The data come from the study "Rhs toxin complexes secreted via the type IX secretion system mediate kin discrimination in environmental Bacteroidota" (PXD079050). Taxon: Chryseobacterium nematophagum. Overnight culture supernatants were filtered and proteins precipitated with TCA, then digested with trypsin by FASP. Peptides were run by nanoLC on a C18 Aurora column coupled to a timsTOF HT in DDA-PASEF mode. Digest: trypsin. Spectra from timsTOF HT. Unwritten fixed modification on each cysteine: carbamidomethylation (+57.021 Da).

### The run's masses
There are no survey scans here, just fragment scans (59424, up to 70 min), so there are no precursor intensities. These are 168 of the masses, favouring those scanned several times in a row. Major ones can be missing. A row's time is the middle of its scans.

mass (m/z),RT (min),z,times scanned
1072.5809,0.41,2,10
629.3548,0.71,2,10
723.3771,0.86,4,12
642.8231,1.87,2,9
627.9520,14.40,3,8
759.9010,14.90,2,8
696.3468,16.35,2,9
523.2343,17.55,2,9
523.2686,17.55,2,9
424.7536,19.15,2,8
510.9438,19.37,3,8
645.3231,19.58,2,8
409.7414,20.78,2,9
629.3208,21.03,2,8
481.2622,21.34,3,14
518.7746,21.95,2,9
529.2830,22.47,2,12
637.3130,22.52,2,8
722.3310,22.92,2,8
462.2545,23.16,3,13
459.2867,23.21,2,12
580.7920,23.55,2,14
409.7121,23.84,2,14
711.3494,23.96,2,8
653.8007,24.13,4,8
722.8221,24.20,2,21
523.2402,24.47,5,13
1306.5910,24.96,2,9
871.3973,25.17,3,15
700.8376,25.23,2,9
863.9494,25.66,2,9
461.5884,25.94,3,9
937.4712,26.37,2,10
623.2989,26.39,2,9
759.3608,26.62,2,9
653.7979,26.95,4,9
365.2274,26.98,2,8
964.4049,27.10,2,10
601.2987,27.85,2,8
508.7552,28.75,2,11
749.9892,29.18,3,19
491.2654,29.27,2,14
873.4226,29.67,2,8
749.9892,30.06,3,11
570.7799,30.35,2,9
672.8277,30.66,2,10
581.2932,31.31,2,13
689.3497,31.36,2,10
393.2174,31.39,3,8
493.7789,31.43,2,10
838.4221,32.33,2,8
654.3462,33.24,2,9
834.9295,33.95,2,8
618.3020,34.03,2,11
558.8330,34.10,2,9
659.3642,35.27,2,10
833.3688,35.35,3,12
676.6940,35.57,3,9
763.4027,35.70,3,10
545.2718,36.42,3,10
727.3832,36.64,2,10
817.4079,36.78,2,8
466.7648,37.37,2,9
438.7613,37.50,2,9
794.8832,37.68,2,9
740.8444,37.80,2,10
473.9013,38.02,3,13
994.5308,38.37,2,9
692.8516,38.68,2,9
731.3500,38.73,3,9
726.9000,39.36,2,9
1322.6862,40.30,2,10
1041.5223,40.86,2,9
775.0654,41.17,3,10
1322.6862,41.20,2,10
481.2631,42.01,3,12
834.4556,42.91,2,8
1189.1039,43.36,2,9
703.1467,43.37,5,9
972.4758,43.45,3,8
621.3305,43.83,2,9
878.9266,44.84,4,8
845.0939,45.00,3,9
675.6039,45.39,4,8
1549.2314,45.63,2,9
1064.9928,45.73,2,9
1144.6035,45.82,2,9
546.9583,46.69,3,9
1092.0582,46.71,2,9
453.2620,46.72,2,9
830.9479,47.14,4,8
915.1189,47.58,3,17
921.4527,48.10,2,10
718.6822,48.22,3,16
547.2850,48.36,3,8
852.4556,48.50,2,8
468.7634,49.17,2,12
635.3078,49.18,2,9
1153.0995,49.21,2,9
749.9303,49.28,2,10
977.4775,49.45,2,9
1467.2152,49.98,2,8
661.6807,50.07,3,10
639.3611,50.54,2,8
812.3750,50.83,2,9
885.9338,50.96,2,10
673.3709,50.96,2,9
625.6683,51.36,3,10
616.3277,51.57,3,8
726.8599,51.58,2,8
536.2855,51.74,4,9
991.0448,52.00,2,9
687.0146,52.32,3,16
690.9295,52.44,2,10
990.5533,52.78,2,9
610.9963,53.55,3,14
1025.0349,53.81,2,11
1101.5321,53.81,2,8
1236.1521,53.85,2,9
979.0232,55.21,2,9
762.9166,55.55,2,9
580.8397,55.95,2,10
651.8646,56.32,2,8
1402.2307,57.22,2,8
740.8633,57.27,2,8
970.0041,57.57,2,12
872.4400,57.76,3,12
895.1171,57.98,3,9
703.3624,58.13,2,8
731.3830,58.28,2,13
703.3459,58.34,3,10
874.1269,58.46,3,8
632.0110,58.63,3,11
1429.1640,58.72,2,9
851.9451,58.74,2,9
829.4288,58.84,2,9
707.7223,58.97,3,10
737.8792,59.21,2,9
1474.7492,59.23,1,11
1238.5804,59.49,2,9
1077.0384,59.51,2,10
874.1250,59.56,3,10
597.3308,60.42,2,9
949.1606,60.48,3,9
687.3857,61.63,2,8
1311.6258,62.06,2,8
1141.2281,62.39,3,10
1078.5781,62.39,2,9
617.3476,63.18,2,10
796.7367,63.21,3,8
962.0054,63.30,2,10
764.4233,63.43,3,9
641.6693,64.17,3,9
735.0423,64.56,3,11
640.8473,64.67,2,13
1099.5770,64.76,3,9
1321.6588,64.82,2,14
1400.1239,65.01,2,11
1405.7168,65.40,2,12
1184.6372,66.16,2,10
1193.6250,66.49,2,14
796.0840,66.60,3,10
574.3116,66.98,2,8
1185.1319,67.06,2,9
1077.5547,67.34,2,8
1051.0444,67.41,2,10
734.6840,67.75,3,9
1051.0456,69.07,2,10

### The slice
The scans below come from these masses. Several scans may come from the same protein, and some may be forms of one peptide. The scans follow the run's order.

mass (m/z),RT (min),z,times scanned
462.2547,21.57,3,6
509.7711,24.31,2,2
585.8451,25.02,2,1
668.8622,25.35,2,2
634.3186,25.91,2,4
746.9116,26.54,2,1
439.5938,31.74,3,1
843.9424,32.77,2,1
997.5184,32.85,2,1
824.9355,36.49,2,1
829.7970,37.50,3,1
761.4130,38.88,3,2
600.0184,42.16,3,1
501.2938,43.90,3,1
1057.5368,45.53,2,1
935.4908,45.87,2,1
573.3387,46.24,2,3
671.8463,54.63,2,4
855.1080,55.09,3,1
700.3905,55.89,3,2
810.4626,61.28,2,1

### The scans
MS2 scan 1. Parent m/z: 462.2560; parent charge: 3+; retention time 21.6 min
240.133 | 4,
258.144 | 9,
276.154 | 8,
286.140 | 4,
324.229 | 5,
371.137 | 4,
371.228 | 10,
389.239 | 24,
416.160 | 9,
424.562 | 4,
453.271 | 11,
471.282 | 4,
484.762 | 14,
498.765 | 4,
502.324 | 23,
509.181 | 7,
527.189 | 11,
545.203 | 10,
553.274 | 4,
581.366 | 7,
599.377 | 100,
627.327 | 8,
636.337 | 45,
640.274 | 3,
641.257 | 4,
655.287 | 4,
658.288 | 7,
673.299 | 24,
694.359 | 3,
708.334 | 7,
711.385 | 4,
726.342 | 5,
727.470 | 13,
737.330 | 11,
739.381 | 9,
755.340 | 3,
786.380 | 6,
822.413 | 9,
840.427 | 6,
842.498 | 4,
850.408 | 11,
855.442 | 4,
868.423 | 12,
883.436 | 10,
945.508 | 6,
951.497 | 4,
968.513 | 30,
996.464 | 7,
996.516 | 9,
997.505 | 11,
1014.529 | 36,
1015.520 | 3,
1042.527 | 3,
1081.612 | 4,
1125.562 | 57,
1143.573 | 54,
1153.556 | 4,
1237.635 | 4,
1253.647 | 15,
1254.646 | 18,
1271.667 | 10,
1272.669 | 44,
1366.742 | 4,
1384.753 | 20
Shortlist: not identified

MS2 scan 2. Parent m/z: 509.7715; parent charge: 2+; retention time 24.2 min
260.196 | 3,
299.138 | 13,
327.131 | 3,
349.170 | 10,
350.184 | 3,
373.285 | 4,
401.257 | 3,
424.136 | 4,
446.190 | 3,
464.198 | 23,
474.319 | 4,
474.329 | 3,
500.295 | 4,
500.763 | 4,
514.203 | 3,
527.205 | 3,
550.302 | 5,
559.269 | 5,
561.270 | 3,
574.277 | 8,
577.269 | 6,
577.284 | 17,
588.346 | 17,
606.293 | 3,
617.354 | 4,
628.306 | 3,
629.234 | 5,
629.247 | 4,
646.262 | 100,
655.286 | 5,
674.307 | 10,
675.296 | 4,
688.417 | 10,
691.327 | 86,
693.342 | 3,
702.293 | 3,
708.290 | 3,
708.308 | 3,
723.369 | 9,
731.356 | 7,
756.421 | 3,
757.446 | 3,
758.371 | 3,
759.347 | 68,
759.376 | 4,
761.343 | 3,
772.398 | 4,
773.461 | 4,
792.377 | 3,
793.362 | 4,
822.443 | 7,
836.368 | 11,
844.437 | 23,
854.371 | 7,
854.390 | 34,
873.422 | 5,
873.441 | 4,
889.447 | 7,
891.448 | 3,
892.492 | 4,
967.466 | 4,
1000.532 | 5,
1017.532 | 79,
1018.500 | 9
Shortlist:
1. NMREDILK 40%
From: DNA-binding response regulator (D1631_02335, A0A3M7LH95), if the peptide is right
Identified fragments: 646.262 (b5), 759.347 (b6), 731.356 (a6), 629.234 (b5-NH3), 617.354 (y5), 773.461 (y6), 500.763 (precursor-H2O²⁺), 373.285 (y3), 260.196 (y2), 756.421 (y6-NH3), 514.203 (b4-NH3)
Looks chimeric with: YYNLDDSK [z=2] - 464.198 (y4), 577.284 (y5), 691.327 (y6), 854.390 (y7)

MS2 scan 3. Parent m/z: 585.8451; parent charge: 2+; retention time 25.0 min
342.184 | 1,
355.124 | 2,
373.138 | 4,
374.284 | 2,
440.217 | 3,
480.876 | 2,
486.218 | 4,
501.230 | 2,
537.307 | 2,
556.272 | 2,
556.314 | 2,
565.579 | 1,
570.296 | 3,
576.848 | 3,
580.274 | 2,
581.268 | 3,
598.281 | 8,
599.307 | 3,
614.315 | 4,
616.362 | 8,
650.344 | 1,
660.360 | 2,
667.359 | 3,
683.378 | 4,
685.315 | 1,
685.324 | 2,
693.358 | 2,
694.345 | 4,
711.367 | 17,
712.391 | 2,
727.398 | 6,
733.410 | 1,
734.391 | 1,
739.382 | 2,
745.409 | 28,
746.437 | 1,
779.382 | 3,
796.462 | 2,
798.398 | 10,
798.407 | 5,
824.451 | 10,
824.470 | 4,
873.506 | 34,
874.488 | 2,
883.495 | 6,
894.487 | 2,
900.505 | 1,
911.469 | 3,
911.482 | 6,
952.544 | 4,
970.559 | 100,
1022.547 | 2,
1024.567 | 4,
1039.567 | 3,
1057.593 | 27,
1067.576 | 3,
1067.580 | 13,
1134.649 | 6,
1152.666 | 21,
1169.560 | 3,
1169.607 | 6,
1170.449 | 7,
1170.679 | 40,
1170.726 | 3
Shortlist:
1. LSPKENELLK 99%
From: DNA-binding response regulator (D1631_02335, A0A3M7LH95)
Identified fragments: 970.559 (y8), 1170.679 (precursor), 873.506 (y7), 745.409 (y6), 1057.593 (y9), 711.367 (int(PKENEL)), 798.398 (b7), 616.362 (y5), 598.281 (int(PKENE)), 911.482 (b8), 727.398 (y6-H2O), 883.495 (a8), 1024.567 (b9), 952.544 (y8-H2O), 373.138 (int(ENE)), 486.218 (int(ENEL)), 1039.567 (y9-H2O), 501.230 (int(KENE)), 537.307 (b5-H2O), 355.124 (int(ENE-H2O))

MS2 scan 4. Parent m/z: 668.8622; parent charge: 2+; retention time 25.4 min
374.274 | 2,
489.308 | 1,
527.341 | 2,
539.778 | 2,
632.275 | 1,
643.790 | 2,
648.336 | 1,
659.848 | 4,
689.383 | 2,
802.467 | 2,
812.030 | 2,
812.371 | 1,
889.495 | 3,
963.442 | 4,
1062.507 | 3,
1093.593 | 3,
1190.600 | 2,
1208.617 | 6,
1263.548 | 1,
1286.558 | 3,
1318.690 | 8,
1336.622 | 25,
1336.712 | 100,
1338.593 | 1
Shortlist:
1. KDGFSLAEDVKK 99%
From: DNA-binding response regulator (D1631_02335, A0A3M7LH95)
Identified fragments: 1336.712 (precursor), 1208.617 (y11), 963.442 (b9), 659.848 (precursor-H2O²⁺), 1062.507 (b10), 1093.593 (y10), 889.495 (y8), 374.274 (y3), 689.383 (y6), 1190.600 (b11), 802.467 (y7), 648.336 (b6), 489.308 (y4)

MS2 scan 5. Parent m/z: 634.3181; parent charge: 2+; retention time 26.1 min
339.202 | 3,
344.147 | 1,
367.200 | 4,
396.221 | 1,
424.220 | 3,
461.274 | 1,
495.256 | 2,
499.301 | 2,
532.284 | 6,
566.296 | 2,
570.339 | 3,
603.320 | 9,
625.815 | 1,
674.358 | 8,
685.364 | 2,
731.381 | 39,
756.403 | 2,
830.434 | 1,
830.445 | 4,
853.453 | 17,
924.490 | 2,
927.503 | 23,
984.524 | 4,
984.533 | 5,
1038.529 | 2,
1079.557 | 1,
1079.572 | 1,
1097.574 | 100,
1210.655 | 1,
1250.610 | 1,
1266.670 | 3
Shortlist: unassigned

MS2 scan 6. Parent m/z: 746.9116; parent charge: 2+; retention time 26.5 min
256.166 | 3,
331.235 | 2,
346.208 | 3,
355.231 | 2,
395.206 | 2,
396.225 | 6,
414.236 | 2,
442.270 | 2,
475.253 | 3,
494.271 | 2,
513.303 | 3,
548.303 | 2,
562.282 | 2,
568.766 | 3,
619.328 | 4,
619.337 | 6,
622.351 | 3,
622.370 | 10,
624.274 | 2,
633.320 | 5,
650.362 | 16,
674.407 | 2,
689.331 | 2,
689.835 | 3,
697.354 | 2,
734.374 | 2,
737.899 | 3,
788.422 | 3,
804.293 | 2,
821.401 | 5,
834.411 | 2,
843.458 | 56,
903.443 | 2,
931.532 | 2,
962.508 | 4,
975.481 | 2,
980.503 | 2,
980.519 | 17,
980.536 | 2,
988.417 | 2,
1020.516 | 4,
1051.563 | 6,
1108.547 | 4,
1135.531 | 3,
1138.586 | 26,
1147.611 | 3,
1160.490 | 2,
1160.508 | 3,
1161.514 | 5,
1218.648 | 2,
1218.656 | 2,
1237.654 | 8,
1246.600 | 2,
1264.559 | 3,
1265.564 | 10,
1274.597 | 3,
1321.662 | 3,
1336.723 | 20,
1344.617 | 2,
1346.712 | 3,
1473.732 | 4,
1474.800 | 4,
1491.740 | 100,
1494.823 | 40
Shortlist:
1. GVVVSAHPLASEAGAK 99%
From: Glutathione hydrolase proenzyme (ggt, A0A3M7LB08)
Identified fragments: 843.458 (y9), 1138.586 (y12), 1336.723 (y14), 980.519 (y10), 650.362 (b7), 622.370 (a7), 1237.654 (y13), 1051.563 (y11), 633.320 (y7), 619.328 (y13²⁺), 962.508 (y10-H2O), 256.166 (b3), 346.208 (y4), 1346.712 (b15), 1147.611 (b12), 513.303 (b6), 475.253 (y5), 737.899 (precursor-H2O²⁺), 931.532 (b10), 355.231 (b4), 442.270 (b5), 1218.648 (b13), 562.282 (y6), 395.206 (int(VSAH))

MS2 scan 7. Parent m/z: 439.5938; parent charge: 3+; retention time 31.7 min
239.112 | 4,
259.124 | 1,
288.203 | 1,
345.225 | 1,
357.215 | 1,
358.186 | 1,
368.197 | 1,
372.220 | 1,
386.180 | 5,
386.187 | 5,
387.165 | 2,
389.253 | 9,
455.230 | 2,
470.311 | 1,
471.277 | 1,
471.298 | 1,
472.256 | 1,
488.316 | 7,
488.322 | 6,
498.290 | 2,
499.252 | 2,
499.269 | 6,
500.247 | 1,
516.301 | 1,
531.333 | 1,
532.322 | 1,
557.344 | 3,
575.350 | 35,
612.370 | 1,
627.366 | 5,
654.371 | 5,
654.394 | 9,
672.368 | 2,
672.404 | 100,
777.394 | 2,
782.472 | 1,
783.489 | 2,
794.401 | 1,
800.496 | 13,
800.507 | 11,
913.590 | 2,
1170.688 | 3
Shortlist:
1. QQFIKPSVTLR 99%
From: Small ribosomal subunit protein bS21 (rpsU, A0A3M7L5Q2)
Identified fragments: 672.404 (y6), 575.350 (y5), 800.496 (y7), 389.253 (y3), 654.394 (y6-H2O), 488.316 (y4), 499.269 (b4-H2O), 627.366 (b5-H2O), 386.180 (b3-H2O), 239.112 (b2-H2O), 1170.688 (y10-H2O), 557.344 (y5-H2O), 498.290 (int(PSVTL)), 913.590 (y8), 387.165 (b3-NH3), 288.203 (y2), 500.247 (b4-NH3), 470.311 (y4-H2O), 372.220 (y3-NH3), 471.298 (y4-NH3)

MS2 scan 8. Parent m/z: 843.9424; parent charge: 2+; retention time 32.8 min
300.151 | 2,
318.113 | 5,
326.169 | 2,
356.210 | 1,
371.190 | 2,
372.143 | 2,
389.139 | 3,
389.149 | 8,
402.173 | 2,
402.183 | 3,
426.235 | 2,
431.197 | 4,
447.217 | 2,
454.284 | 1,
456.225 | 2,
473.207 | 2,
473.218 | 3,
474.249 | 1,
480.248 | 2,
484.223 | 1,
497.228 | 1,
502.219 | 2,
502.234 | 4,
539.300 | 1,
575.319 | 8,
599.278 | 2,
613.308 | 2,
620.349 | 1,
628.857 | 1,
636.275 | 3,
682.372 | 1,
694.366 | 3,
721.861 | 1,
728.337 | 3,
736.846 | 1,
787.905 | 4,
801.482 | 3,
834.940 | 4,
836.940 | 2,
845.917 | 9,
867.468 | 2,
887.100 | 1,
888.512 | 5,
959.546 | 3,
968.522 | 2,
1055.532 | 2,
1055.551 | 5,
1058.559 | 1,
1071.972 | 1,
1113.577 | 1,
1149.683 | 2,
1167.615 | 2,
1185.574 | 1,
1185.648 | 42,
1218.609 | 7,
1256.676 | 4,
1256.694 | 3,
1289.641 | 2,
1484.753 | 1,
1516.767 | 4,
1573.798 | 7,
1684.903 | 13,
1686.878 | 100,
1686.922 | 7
Shortlist:
1. IGEMAPEASLIKQDGK 99%
From: TlpA family protein disulfide reductase (D1632_17465, A0A3M7L803)
Identified fragments: 1686.878 (precursor), 1185.648 (y11), 389.149 (int(GEMA)), 575.319 (y5), 1573.798 (y15), 888.512 (y8), 318.113 (int(GEM)), 502.234 (b5), 431.197 (b4), 834.940 (precursor-H2O²⁺), 1516.767 (y14), 1256.676 (y12), 728.337 (b7), 694.366 (y13²⁺), 801.482 (y7), 959.546 (y9), 447.217 (y4), 599.278 (b6), 300.151 (b3), 1167.615 (y11-H2O), 628.857 (y12²⁺), 484.223 (b5-H2O)

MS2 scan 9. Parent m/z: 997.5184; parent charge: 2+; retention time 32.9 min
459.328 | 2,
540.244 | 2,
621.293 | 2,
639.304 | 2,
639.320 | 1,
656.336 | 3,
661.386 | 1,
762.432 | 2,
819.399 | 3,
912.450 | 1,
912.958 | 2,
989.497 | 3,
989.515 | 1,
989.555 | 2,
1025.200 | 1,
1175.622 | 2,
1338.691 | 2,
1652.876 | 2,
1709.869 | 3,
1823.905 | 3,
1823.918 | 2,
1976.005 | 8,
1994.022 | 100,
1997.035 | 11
Shortlist:
1. GINGTNVYGEGGLTSDIAKK 90%
From: TlpA family protein disulfide reductase (D1632_17465, A0A3M7L803)
Identified fragments: 1994.022 (precursor), 656.336 (b7), 1709.869 (y17), 819.399 (b8), 1823.918 (y18), 1338.691 (y13), 989.555 (y10), 459.328 (y4), 912.958 (y18²⁺ isotope), 540.244 (b6-NH3), 762.432 (y7), 1175.622 (y12), 639.304 (b7-NH3), 912.450 (y18²⁺), 661.386 (y6)

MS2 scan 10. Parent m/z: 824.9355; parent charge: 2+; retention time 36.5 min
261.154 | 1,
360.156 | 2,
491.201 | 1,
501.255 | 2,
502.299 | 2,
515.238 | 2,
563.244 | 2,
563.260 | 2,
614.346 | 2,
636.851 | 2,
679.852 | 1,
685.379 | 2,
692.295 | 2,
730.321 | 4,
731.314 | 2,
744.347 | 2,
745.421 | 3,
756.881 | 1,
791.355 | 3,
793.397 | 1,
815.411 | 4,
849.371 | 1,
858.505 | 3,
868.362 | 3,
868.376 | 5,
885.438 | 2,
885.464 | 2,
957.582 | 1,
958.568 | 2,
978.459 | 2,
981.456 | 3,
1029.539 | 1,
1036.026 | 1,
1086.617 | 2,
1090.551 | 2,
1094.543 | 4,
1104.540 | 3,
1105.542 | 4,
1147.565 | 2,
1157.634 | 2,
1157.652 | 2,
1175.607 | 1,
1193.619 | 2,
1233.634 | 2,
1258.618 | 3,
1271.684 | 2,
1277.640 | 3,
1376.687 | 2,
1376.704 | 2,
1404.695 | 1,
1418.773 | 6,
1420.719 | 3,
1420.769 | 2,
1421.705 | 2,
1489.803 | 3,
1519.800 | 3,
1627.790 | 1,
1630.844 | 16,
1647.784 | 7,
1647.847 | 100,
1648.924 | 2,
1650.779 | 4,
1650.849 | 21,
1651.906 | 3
Shortlist:
1. ETFNAEVLKDQLNK 90%
From: Uncharacterized protein (D1632_07620, A0A3M7LBR4)
Identified fragments: 1418.773 (y12), 1258.618 (b11-NH3), 858.505 (y7), 1519.800 (y13), 791.355 (b7), 745.421 (y6), 563.244 (b5), 360.156 (b3-H2O), 1086.617 (y9), 1157.652 (y10), 692.295 (b6), 502.299 (y4), 1271.684 (y11), 1147.565 (b10), 957.582 (y8), 261.154 (y2)

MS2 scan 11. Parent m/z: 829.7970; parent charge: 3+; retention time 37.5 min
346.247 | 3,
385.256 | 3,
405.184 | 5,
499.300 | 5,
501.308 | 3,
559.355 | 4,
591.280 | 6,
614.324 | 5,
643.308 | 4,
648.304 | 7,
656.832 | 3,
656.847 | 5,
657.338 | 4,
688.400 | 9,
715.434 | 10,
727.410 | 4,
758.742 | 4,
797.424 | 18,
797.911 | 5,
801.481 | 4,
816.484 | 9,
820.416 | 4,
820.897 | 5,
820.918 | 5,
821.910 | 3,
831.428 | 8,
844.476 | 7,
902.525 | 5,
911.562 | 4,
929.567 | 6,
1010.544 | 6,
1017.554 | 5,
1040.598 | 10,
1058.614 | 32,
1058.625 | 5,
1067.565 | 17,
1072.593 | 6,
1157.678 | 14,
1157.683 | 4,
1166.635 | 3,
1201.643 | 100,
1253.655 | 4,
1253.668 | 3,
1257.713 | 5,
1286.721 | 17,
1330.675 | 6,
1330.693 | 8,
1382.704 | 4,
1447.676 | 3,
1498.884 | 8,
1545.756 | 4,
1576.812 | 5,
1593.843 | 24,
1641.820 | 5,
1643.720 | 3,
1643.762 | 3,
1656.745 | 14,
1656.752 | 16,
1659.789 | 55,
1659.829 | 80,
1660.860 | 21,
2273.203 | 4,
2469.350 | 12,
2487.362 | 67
Shortlist: no confident match
Several fragments fit a peptide of similar m/z: M(ox)KESVGPWLDNPIR [z=2] - 385.256 (y3), 405.184 (b3), 499.300 (y4), 591.280 (b5), 614.324 (y5), 648.304 (b6), 727.410 (y6), 1010.544 (y8), 1067.565 (y9), 1166.635 (y10), 1253.668 (y11), 1382.704 (y12)

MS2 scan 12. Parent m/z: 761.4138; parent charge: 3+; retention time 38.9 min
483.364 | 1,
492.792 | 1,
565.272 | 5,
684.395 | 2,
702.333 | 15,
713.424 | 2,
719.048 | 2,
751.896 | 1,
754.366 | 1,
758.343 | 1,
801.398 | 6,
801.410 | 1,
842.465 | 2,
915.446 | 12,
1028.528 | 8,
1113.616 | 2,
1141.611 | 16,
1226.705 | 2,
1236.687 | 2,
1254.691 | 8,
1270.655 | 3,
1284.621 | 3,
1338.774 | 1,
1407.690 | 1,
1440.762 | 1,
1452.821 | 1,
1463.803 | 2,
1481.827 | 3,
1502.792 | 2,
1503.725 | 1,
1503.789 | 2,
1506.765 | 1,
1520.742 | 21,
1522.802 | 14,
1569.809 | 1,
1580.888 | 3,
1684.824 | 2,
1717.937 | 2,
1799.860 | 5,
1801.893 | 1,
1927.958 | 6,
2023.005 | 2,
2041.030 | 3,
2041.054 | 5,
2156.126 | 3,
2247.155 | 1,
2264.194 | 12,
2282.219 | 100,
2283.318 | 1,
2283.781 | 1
Shortlist:
1. KLLKDDEGLEIINVHGEGFR 99%
From: DNA-binding response regulator (D1631_02335, A0A3M7LH95)
Identified fragments: 2282.219 (precursor), 1141.611 (b10), 702.333 (y6), 915.446 (y8), 1254.691 (b11), 1028.528 (y9), 801.398 (y7), 1927.958 (y17), 565.272 (y5), 1799.860 (y16), 1481.827 (b13), 2041.030 (y18), 1580.888 (b14), 1270.655 (y11), 2023.005 (y18-H2O), 1226.705 (a11), 684.395 (b12²⁺), 713.424 (b6), 842.465 (b7), 1717.937 (b15), 1113.616 (a10), 1463.803 (b13-H2O), 1684.824 (y15), 1236.687 (b11-H2O), 1440.762 (y13), 483.364 (b4), 1569.809 (y14)

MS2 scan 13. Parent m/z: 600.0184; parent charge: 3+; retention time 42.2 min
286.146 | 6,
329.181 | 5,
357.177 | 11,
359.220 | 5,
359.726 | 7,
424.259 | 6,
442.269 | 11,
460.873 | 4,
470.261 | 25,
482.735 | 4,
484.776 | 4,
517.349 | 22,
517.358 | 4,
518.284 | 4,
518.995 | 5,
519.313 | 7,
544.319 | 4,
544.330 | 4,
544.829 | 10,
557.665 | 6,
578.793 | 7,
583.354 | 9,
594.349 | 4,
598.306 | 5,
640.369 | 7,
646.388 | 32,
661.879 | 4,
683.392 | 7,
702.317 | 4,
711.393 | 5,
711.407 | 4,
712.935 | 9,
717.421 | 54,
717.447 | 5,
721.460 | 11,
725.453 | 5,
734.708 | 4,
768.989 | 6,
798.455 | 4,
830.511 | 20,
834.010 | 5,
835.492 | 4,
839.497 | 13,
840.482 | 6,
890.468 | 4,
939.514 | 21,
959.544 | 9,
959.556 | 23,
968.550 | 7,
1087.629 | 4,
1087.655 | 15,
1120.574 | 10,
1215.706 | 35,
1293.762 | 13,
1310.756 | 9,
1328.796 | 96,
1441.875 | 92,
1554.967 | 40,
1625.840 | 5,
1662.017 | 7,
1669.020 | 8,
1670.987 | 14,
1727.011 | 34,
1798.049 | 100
Shortlist:
1. AGDLLIQKELAETLKR 99%
From: Glutathione hydrolase proenzyme (ggt, A0A3M7LB08)
Identified fragments: 1798.049 (precursor), 1328.796 (y11), 1441.875 (y12), 717.421 (y6), 1554.967 (y13), 1215.706 (y10), 1727.011 (y15), 646.388 (y5), 470.261 (b5), 959.556 (y8), 517.349 (y4), 830.511 (y7), 1087.655 (y9), 839.497 (b8), 442.269 (a5), 357.177 (b4), 712.935 (y12-NH3²⁺), 583.354 (b6), 968.550 (b9), 768.989 (y13-H2O²⁺), 359.220 (y6²⁺), 518.995 (y13³⁺), 329.181 (a4), 711.407 (b7), 544.330 (y9²⁺), 835.492 (y14²⁺), 484.776 (b9²⁺), 594.349 (precursor-NH3³⁺)

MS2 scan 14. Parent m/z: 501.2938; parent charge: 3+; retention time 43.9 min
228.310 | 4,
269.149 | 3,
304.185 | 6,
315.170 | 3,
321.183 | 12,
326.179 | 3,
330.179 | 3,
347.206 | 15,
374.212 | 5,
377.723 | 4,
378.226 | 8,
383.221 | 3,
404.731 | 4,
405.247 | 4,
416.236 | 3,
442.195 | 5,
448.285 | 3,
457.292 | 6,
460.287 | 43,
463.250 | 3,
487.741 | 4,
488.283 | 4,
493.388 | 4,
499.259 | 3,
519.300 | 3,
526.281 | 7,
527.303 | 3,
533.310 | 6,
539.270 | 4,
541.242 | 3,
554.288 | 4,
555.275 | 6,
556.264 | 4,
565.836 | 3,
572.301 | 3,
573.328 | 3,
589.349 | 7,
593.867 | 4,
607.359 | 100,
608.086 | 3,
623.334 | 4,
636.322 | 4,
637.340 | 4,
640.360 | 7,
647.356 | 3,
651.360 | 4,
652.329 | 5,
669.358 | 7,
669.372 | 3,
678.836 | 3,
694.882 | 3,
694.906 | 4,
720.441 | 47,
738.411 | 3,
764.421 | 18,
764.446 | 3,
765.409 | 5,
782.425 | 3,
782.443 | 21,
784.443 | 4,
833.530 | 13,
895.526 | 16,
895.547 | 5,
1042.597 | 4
Shortlist:
1. IDKNTPIIFLTAR 99%
From: DNA-binding response regulator (D1631_02335, A0A3M7LH95)
Identified fragments: 607.359 (y5), 720.441 (y6), 460.287 (y4), 782.443 (b7), 895.526 (b8), 347.206 (y3), 833.530 (y7), 669.358 (b6), 589.349 (y5-H2O), 555.275 (b5-NH3), 304.185 (y5²⁺), 765.409 (b7-NH3), 652.329 (b6-NH3), 554.288 (b5-H2O), 694.906 (y12²⁺), 1042.597 (b9), 572.301 (b5), 326.179 (b6-H2O²⁺), 330.179 (y3-NH3)

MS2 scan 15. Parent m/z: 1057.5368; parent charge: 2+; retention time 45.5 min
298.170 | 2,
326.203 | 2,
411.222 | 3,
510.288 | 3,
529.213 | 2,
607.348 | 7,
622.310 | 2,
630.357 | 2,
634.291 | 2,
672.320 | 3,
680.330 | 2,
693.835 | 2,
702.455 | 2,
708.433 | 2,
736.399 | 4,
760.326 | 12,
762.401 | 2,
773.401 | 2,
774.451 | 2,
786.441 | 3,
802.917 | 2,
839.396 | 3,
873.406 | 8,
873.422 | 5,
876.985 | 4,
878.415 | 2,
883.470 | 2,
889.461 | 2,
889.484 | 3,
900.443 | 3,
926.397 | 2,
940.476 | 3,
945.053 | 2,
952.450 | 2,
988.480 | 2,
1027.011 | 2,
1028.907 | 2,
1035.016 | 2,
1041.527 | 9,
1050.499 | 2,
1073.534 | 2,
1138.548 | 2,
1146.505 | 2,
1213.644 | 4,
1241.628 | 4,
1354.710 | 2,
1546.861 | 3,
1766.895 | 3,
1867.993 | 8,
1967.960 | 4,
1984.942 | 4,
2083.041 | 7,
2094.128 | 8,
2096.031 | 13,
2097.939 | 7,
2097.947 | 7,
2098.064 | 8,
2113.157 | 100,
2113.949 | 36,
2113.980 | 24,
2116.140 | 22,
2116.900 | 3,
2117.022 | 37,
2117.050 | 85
Shortlist:
1. MDDKGNVISITGFEPVYTK 99%
From: Uncharacterized protein (D1632_07620, A0A3M7LBR4)
Identified fragments: 760.326 (b7), 1041.527 (y9), 1867.993 (y17), 873.406 (b8), 607.348 (y5), 1241.628 (y11), 1967.960 (b18), 876.985 (y16²⁺), 736.399 (y6), 411.222 (y3), 510.288 (y4), 940.476 (y8), 1073.534 (b10), 529.213 (b5-H2O), 883.470 (y7), 1354.710 (y12)

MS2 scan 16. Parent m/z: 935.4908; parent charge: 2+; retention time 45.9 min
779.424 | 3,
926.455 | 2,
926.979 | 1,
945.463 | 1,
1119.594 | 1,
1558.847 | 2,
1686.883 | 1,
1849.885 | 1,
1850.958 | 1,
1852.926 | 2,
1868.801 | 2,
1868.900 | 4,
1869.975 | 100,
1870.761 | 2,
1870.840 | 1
Shortlist:
1. GRTDVVTSELFNQYLK 60%
From: TlpA family protein disulfide reductase (D1632_17465, A0A3M7L803), if the peptide is right
Identified fragments: 1869.975 (precursor), 945.463 (b9), 926.979 (precursor-NH3²⁺)

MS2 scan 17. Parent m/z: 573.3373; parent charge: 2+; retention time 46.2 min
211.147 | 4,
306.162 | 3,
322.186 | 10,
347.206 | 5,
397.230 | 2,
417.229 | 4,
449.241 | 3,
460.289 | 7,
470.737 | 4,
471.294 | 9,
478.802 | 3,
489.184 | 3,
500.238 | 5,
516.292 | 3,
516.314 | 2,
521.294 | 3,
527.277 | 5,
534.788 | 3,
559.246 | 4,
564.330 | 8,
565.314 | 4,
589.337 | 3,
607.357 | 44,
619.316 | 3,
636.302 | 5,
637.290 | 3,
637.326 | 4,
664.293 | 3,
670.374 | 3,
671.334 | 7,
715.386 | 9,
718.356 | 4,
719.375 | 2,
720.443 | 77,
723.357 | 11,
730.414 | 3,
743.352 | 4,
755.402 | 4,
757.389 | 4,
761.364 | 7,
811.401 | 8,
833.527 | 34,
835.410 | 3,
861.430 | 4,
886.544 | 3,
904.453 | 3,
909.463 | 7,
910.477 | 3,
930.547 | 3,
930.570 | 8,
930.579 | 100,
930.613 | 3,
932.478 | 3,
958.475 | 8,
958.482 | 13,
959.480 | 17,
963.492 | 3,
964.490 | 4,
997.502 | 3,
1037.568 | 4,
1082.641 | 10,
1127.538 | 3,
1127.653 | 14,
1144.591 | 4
Compared with scan 14, the neutral mass is about 356.20 Da lighter. Recurring here: that scan's y3, y4, y5, y6 and y7.
Shortlist:
1. NTPIIFLTAR 99%
From: DNA-binding response regulator (D1631_02335, A0A3M7LH95)
Identified fragments: 930.579 (y8), 720.443 (y6), 607.357 (y5), 833.527 (y7), 564.330 (precursor-H2O²⁺), 460.289 (y4), 347.206 (y3), 211.147 (int(PI)), 516.314 (y9²⁺)

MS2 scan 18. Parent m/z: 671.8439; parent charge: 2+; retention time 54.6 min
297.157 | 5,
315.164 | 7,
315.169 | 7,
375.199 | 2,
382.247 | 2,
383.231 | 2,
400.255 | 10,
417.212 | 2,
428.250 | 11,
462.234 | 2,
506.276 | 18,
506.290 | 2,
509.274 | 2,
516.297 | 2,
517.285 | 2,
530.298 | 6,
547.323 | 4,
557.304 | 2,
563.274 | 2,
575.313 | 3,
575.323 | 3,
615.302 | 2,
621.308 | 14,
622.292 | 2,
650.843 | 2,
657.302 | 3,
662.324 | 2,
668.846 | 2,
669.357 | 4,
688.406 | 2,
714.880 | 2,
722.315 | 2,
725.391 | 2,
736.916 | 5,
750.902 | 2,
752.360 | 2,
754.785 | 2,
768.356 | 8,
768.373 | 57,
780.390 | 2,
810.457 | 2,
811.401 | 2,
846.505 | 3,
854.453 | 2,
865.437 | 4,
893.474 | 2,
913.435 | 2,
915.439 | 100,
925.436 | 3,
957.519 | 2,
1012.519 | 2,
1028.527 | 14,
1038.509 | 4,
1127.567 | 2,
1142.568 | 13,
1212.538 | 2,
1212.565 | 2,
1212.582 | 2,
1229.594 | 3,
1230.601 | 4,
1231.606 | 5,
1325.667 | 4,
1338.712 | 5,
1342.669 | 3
Shortlist:
1. ISNIFFDSMLR 99%
From: DNA-binding response regulator (D1631_02335, A0A3M7LH95)
Identified fragments: 915.439 (y7), 768.373 (y6), 506.276 (y4), 1028.527 (y8), 621.308 (y5), 1142.568 (y9), 428.250 (b4), 400.255 (a4), 315.164 (b3), 297.157 (b3-H2O), 1231.606 (y10 2nd isotope), 1230.601 (y10 isotope), 547.323 (a5), 575.323 (b5), 1229.594 (y10), 462.234 (int(SNIF)), 563.274 (y9-NH3²⁺), 1212.565 (y10-NH3), 557.304 (b5-H2O), 615.302 (y10²⁺)

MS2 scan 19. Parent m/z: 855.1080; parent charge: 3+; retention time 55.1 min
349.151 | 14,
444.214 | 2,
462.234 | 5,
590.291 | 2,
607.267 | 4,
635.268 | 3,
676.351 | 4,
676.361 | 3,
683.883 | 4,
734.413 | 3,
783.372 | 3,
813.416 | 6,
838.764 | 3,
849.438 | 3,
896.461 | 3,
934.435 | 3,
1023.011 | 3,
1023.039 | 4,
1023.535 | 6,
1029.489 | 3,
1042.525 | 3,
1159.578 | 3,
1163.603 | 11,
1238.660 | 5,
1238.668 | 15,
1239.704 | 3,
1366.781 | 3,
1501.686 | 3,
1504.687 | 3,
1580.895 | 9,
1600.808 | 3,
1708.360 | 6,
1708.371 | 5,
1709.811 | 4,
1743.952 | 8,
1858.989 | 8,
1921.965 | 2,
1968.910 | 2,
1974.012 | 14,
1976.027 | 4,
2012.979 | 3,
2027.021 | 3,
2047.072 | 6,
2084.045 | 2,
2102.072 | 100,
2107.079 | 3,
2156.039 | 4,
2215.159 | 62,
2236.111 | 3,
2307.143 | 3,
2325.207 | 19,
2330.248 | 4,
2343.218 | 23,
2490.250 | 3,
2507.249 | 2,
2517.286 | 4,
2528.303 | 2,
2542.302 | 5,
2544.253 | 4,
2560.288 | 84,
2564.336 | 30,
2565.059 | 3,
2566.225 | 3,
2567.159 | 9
Shortlist:
1. GYQLGADDYITKPFDTELLLYK 99%
From: DNA-binding response regulator (D1631_02335, A0A3M7LH95)
Identified fragments: 2102.072 (y18), 2215.159 (y19), 2343.218 (y20), 2325.207 (y20-H2O), 1238.668 (y10), 349.151 (b3), 1974.012 (y16), 1163.603 (y20-NH3²⁺), 1580.895 (y13), 1858.989 (y15), 1743.952 (y14), 1023.535 (y17²⁺ isotope), 462.234 (b4), 683.883 (y11²⁺), 1023.039 (y17²⁺), 2236.111 (b20-H2O), 2027.021 (y17-H2O), 849.438 (precursor-NH3³⁺), 734.413 (y12²⁺), 1042.525 (y18-H2O²⁺), 2084.045 (y18-H2O), 590.291 (b6)

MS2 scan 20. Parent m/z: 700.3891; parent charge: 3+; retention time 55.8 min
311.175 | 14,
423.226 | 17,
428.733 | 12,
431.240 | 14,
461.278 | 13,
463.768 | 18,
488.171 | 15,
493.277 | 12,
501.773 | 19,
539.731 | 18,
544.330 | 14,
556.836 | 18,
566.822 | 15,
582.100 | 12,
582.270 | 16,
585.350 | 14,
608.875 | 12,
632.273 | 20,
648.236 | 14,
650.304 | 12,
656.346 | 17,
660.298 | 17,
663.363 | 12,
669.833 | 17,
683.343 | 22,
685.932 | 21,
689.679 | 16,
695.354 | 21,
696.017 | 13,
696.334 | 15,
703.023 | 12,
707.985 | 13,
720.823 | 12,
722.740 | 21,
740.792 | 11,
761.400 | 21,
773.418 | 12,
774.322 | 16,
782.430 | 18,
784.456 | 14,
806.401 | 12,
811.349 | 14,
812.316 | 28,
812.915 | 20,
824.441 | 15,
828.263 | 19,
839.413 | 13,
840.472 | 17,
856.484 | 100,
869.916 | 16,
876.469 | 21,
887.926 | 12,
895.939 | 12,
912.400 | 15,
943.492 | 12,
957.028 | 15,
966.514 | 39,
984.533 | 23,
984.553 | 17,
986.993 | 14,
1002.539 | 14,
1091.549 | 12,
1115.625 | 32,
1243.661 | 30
Shortlist:
1. YGKLPMAQLIQPAIDLAEK 60%
From: Glutathione hydrolase proenzyme (ggt, A0A3M7LB08), if the peptide is right
Identified fragments: 856.484 (y8), 966.514 (y9-H2O), 1115.625 (b10), 984.533 (y9), 761.400 (b7), 501.773 (b9²⁺), 1002.539 (b9)

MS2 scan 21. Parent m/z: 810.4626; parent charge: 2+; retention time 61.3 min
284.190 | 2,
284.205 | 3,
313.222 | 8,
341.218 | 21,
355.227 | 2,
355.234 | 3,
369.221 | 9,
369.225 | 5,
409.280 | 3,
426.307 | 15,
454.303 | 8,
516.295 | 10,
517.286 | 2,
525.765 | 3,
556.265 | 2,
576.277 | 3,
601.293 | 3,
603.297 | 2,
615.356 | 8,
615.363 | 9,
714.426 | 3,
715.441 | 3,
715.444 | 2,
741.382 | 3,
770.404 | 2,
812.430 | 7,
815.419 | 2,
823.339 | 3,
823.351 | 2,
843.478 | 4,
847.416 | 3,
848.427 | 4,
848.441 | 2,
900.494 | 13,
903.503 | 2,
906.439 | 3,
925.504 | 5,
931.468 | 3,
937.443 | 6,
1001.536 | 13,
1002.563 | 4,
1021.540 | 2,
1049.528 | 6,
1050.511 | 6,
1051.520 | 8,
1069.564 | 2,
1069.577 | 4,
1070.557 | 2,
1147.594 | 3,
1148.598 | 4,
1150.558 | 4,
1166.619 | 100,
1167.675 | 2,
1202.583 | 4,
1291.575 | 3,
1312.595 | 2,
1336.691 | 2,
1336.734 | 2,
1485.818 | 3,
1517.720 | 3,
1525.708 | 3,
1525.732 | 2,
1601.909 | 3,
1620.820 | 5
Shortlist:
1. LAVGIPGSIAGFFATAK 90%
From: Glutathione hydrolase proenzyme (ggt, A0A3M7LB08)
Identified fragments: 1166.619 (y12), 341.218 (b4), 426.307 (a5), 313.222 (a4), 454.303 (b5), 812.430 (y8), 925.504 (y9), 1148.598 (y12-H2O), 741.382 (y7), 1336.734 (y14), 1069.564 (y11)

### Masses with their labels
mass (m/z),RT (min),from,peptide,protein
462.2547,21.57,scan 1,unassigned,-
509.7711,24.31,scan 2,NMREDILK (only a guess),"DNA-binding response regulator (A0A3M7LH95), if the peptide is right"
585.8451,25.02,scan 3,LSPKENELLK,DNA-binding response regulator (A0A3M7LH95)
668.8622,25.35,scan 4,KDGFSLAEDVKK,DNA-binding response regulator (A0A3M7LH95)
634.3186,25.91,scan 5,unassigned,-
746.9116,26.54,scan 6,GVVVSAHPLASEAGAK,ggt
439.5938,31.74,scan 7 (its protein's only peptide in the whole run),QQFIKPSVTLR,rpsU (rests on one peptide)
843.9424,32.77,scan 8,IGEMAPEASLIKQDGK,TlpA family protein disulfide reductase (A0A3M7L803)
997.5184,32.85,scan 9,GINGTNVYGEGGLTSDIAKK,TlpA family protein disulfide reductase (A0A3M7L803)
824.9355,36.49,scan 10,ETFNAEVLKDQLNK,Uncharacterized protein (A0A3M7LBR4)
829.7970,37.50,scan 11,unassigned,-
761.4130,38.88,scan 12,KLLKDDEGLEIINVHGEGFR,DNA-binding response regulator (A0A3M7LH95)
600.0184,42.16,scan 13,AGDLLIQKELAETLKR,ggt
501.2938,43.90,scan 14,IDKNTPIIFLTAR,DNA-binding response regulator (A0A3M7LH95)
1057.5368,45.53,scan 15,MDDKGNVISITGFEPVYTK,Uncharacterized protein (A0A3M7LBR4)
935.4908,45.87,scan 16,GRTDVVTSELFNQYLK (uncertain),"TlpA family protein disulfide reductase (A0A3M7L803), if the peptide is right"
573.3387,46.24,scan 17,NTPIIFLTAR,DNA-binding response regulator (A0A3M7LH95)
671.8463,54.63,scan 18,ISNIFFDSMLR,DNA-binding response regulator (A0A3M7LH95)
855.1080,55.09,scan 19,GYQLGADDYITKPFDTELLLYK,DNA-binding response regulator (A0A3M7LH95)
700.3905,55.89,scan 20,YGKLPMAQLIQPAIDLAEK (uncertain),"ggt, if the peptide is right"
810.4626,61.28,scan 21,LAVGIPGSIAGFFATAK,ggt

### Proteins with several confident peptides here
- Scans 3, 4, 12, 14, 17, 18 and 19: 7 peptides of DNA-binding response regulator (D1631_02335, A0A3M7LH95). These scans cover residues 59-83, 92-113, 134-144, 155-164 and 204-223 of its 228 residues. Scan 2 may belong here too.
- Scans 6, 13 and 21: 3 peptides of Glutathione hydrolase proenzyme (ggt, A0A3M7LB08). These scans cover residues 35-50, 129-145 and 201-216 of its 562 residues. Scan 20 may belong here too.
- Scans 8 and 9: 2 peptides of TlpA family protein disulfide reductase (D1632_17465, A0A3M7L803). These scans cover residues 331-346 and 413-432 of its 510 residues. Scan 16 may belong here too.
- Scans 10 and 15: 2 peptides of Uncharacterized protein (D1632_07620, A0A3M7LBR4). These scans cover residues 168-186 and 210-223 of its 349 residues.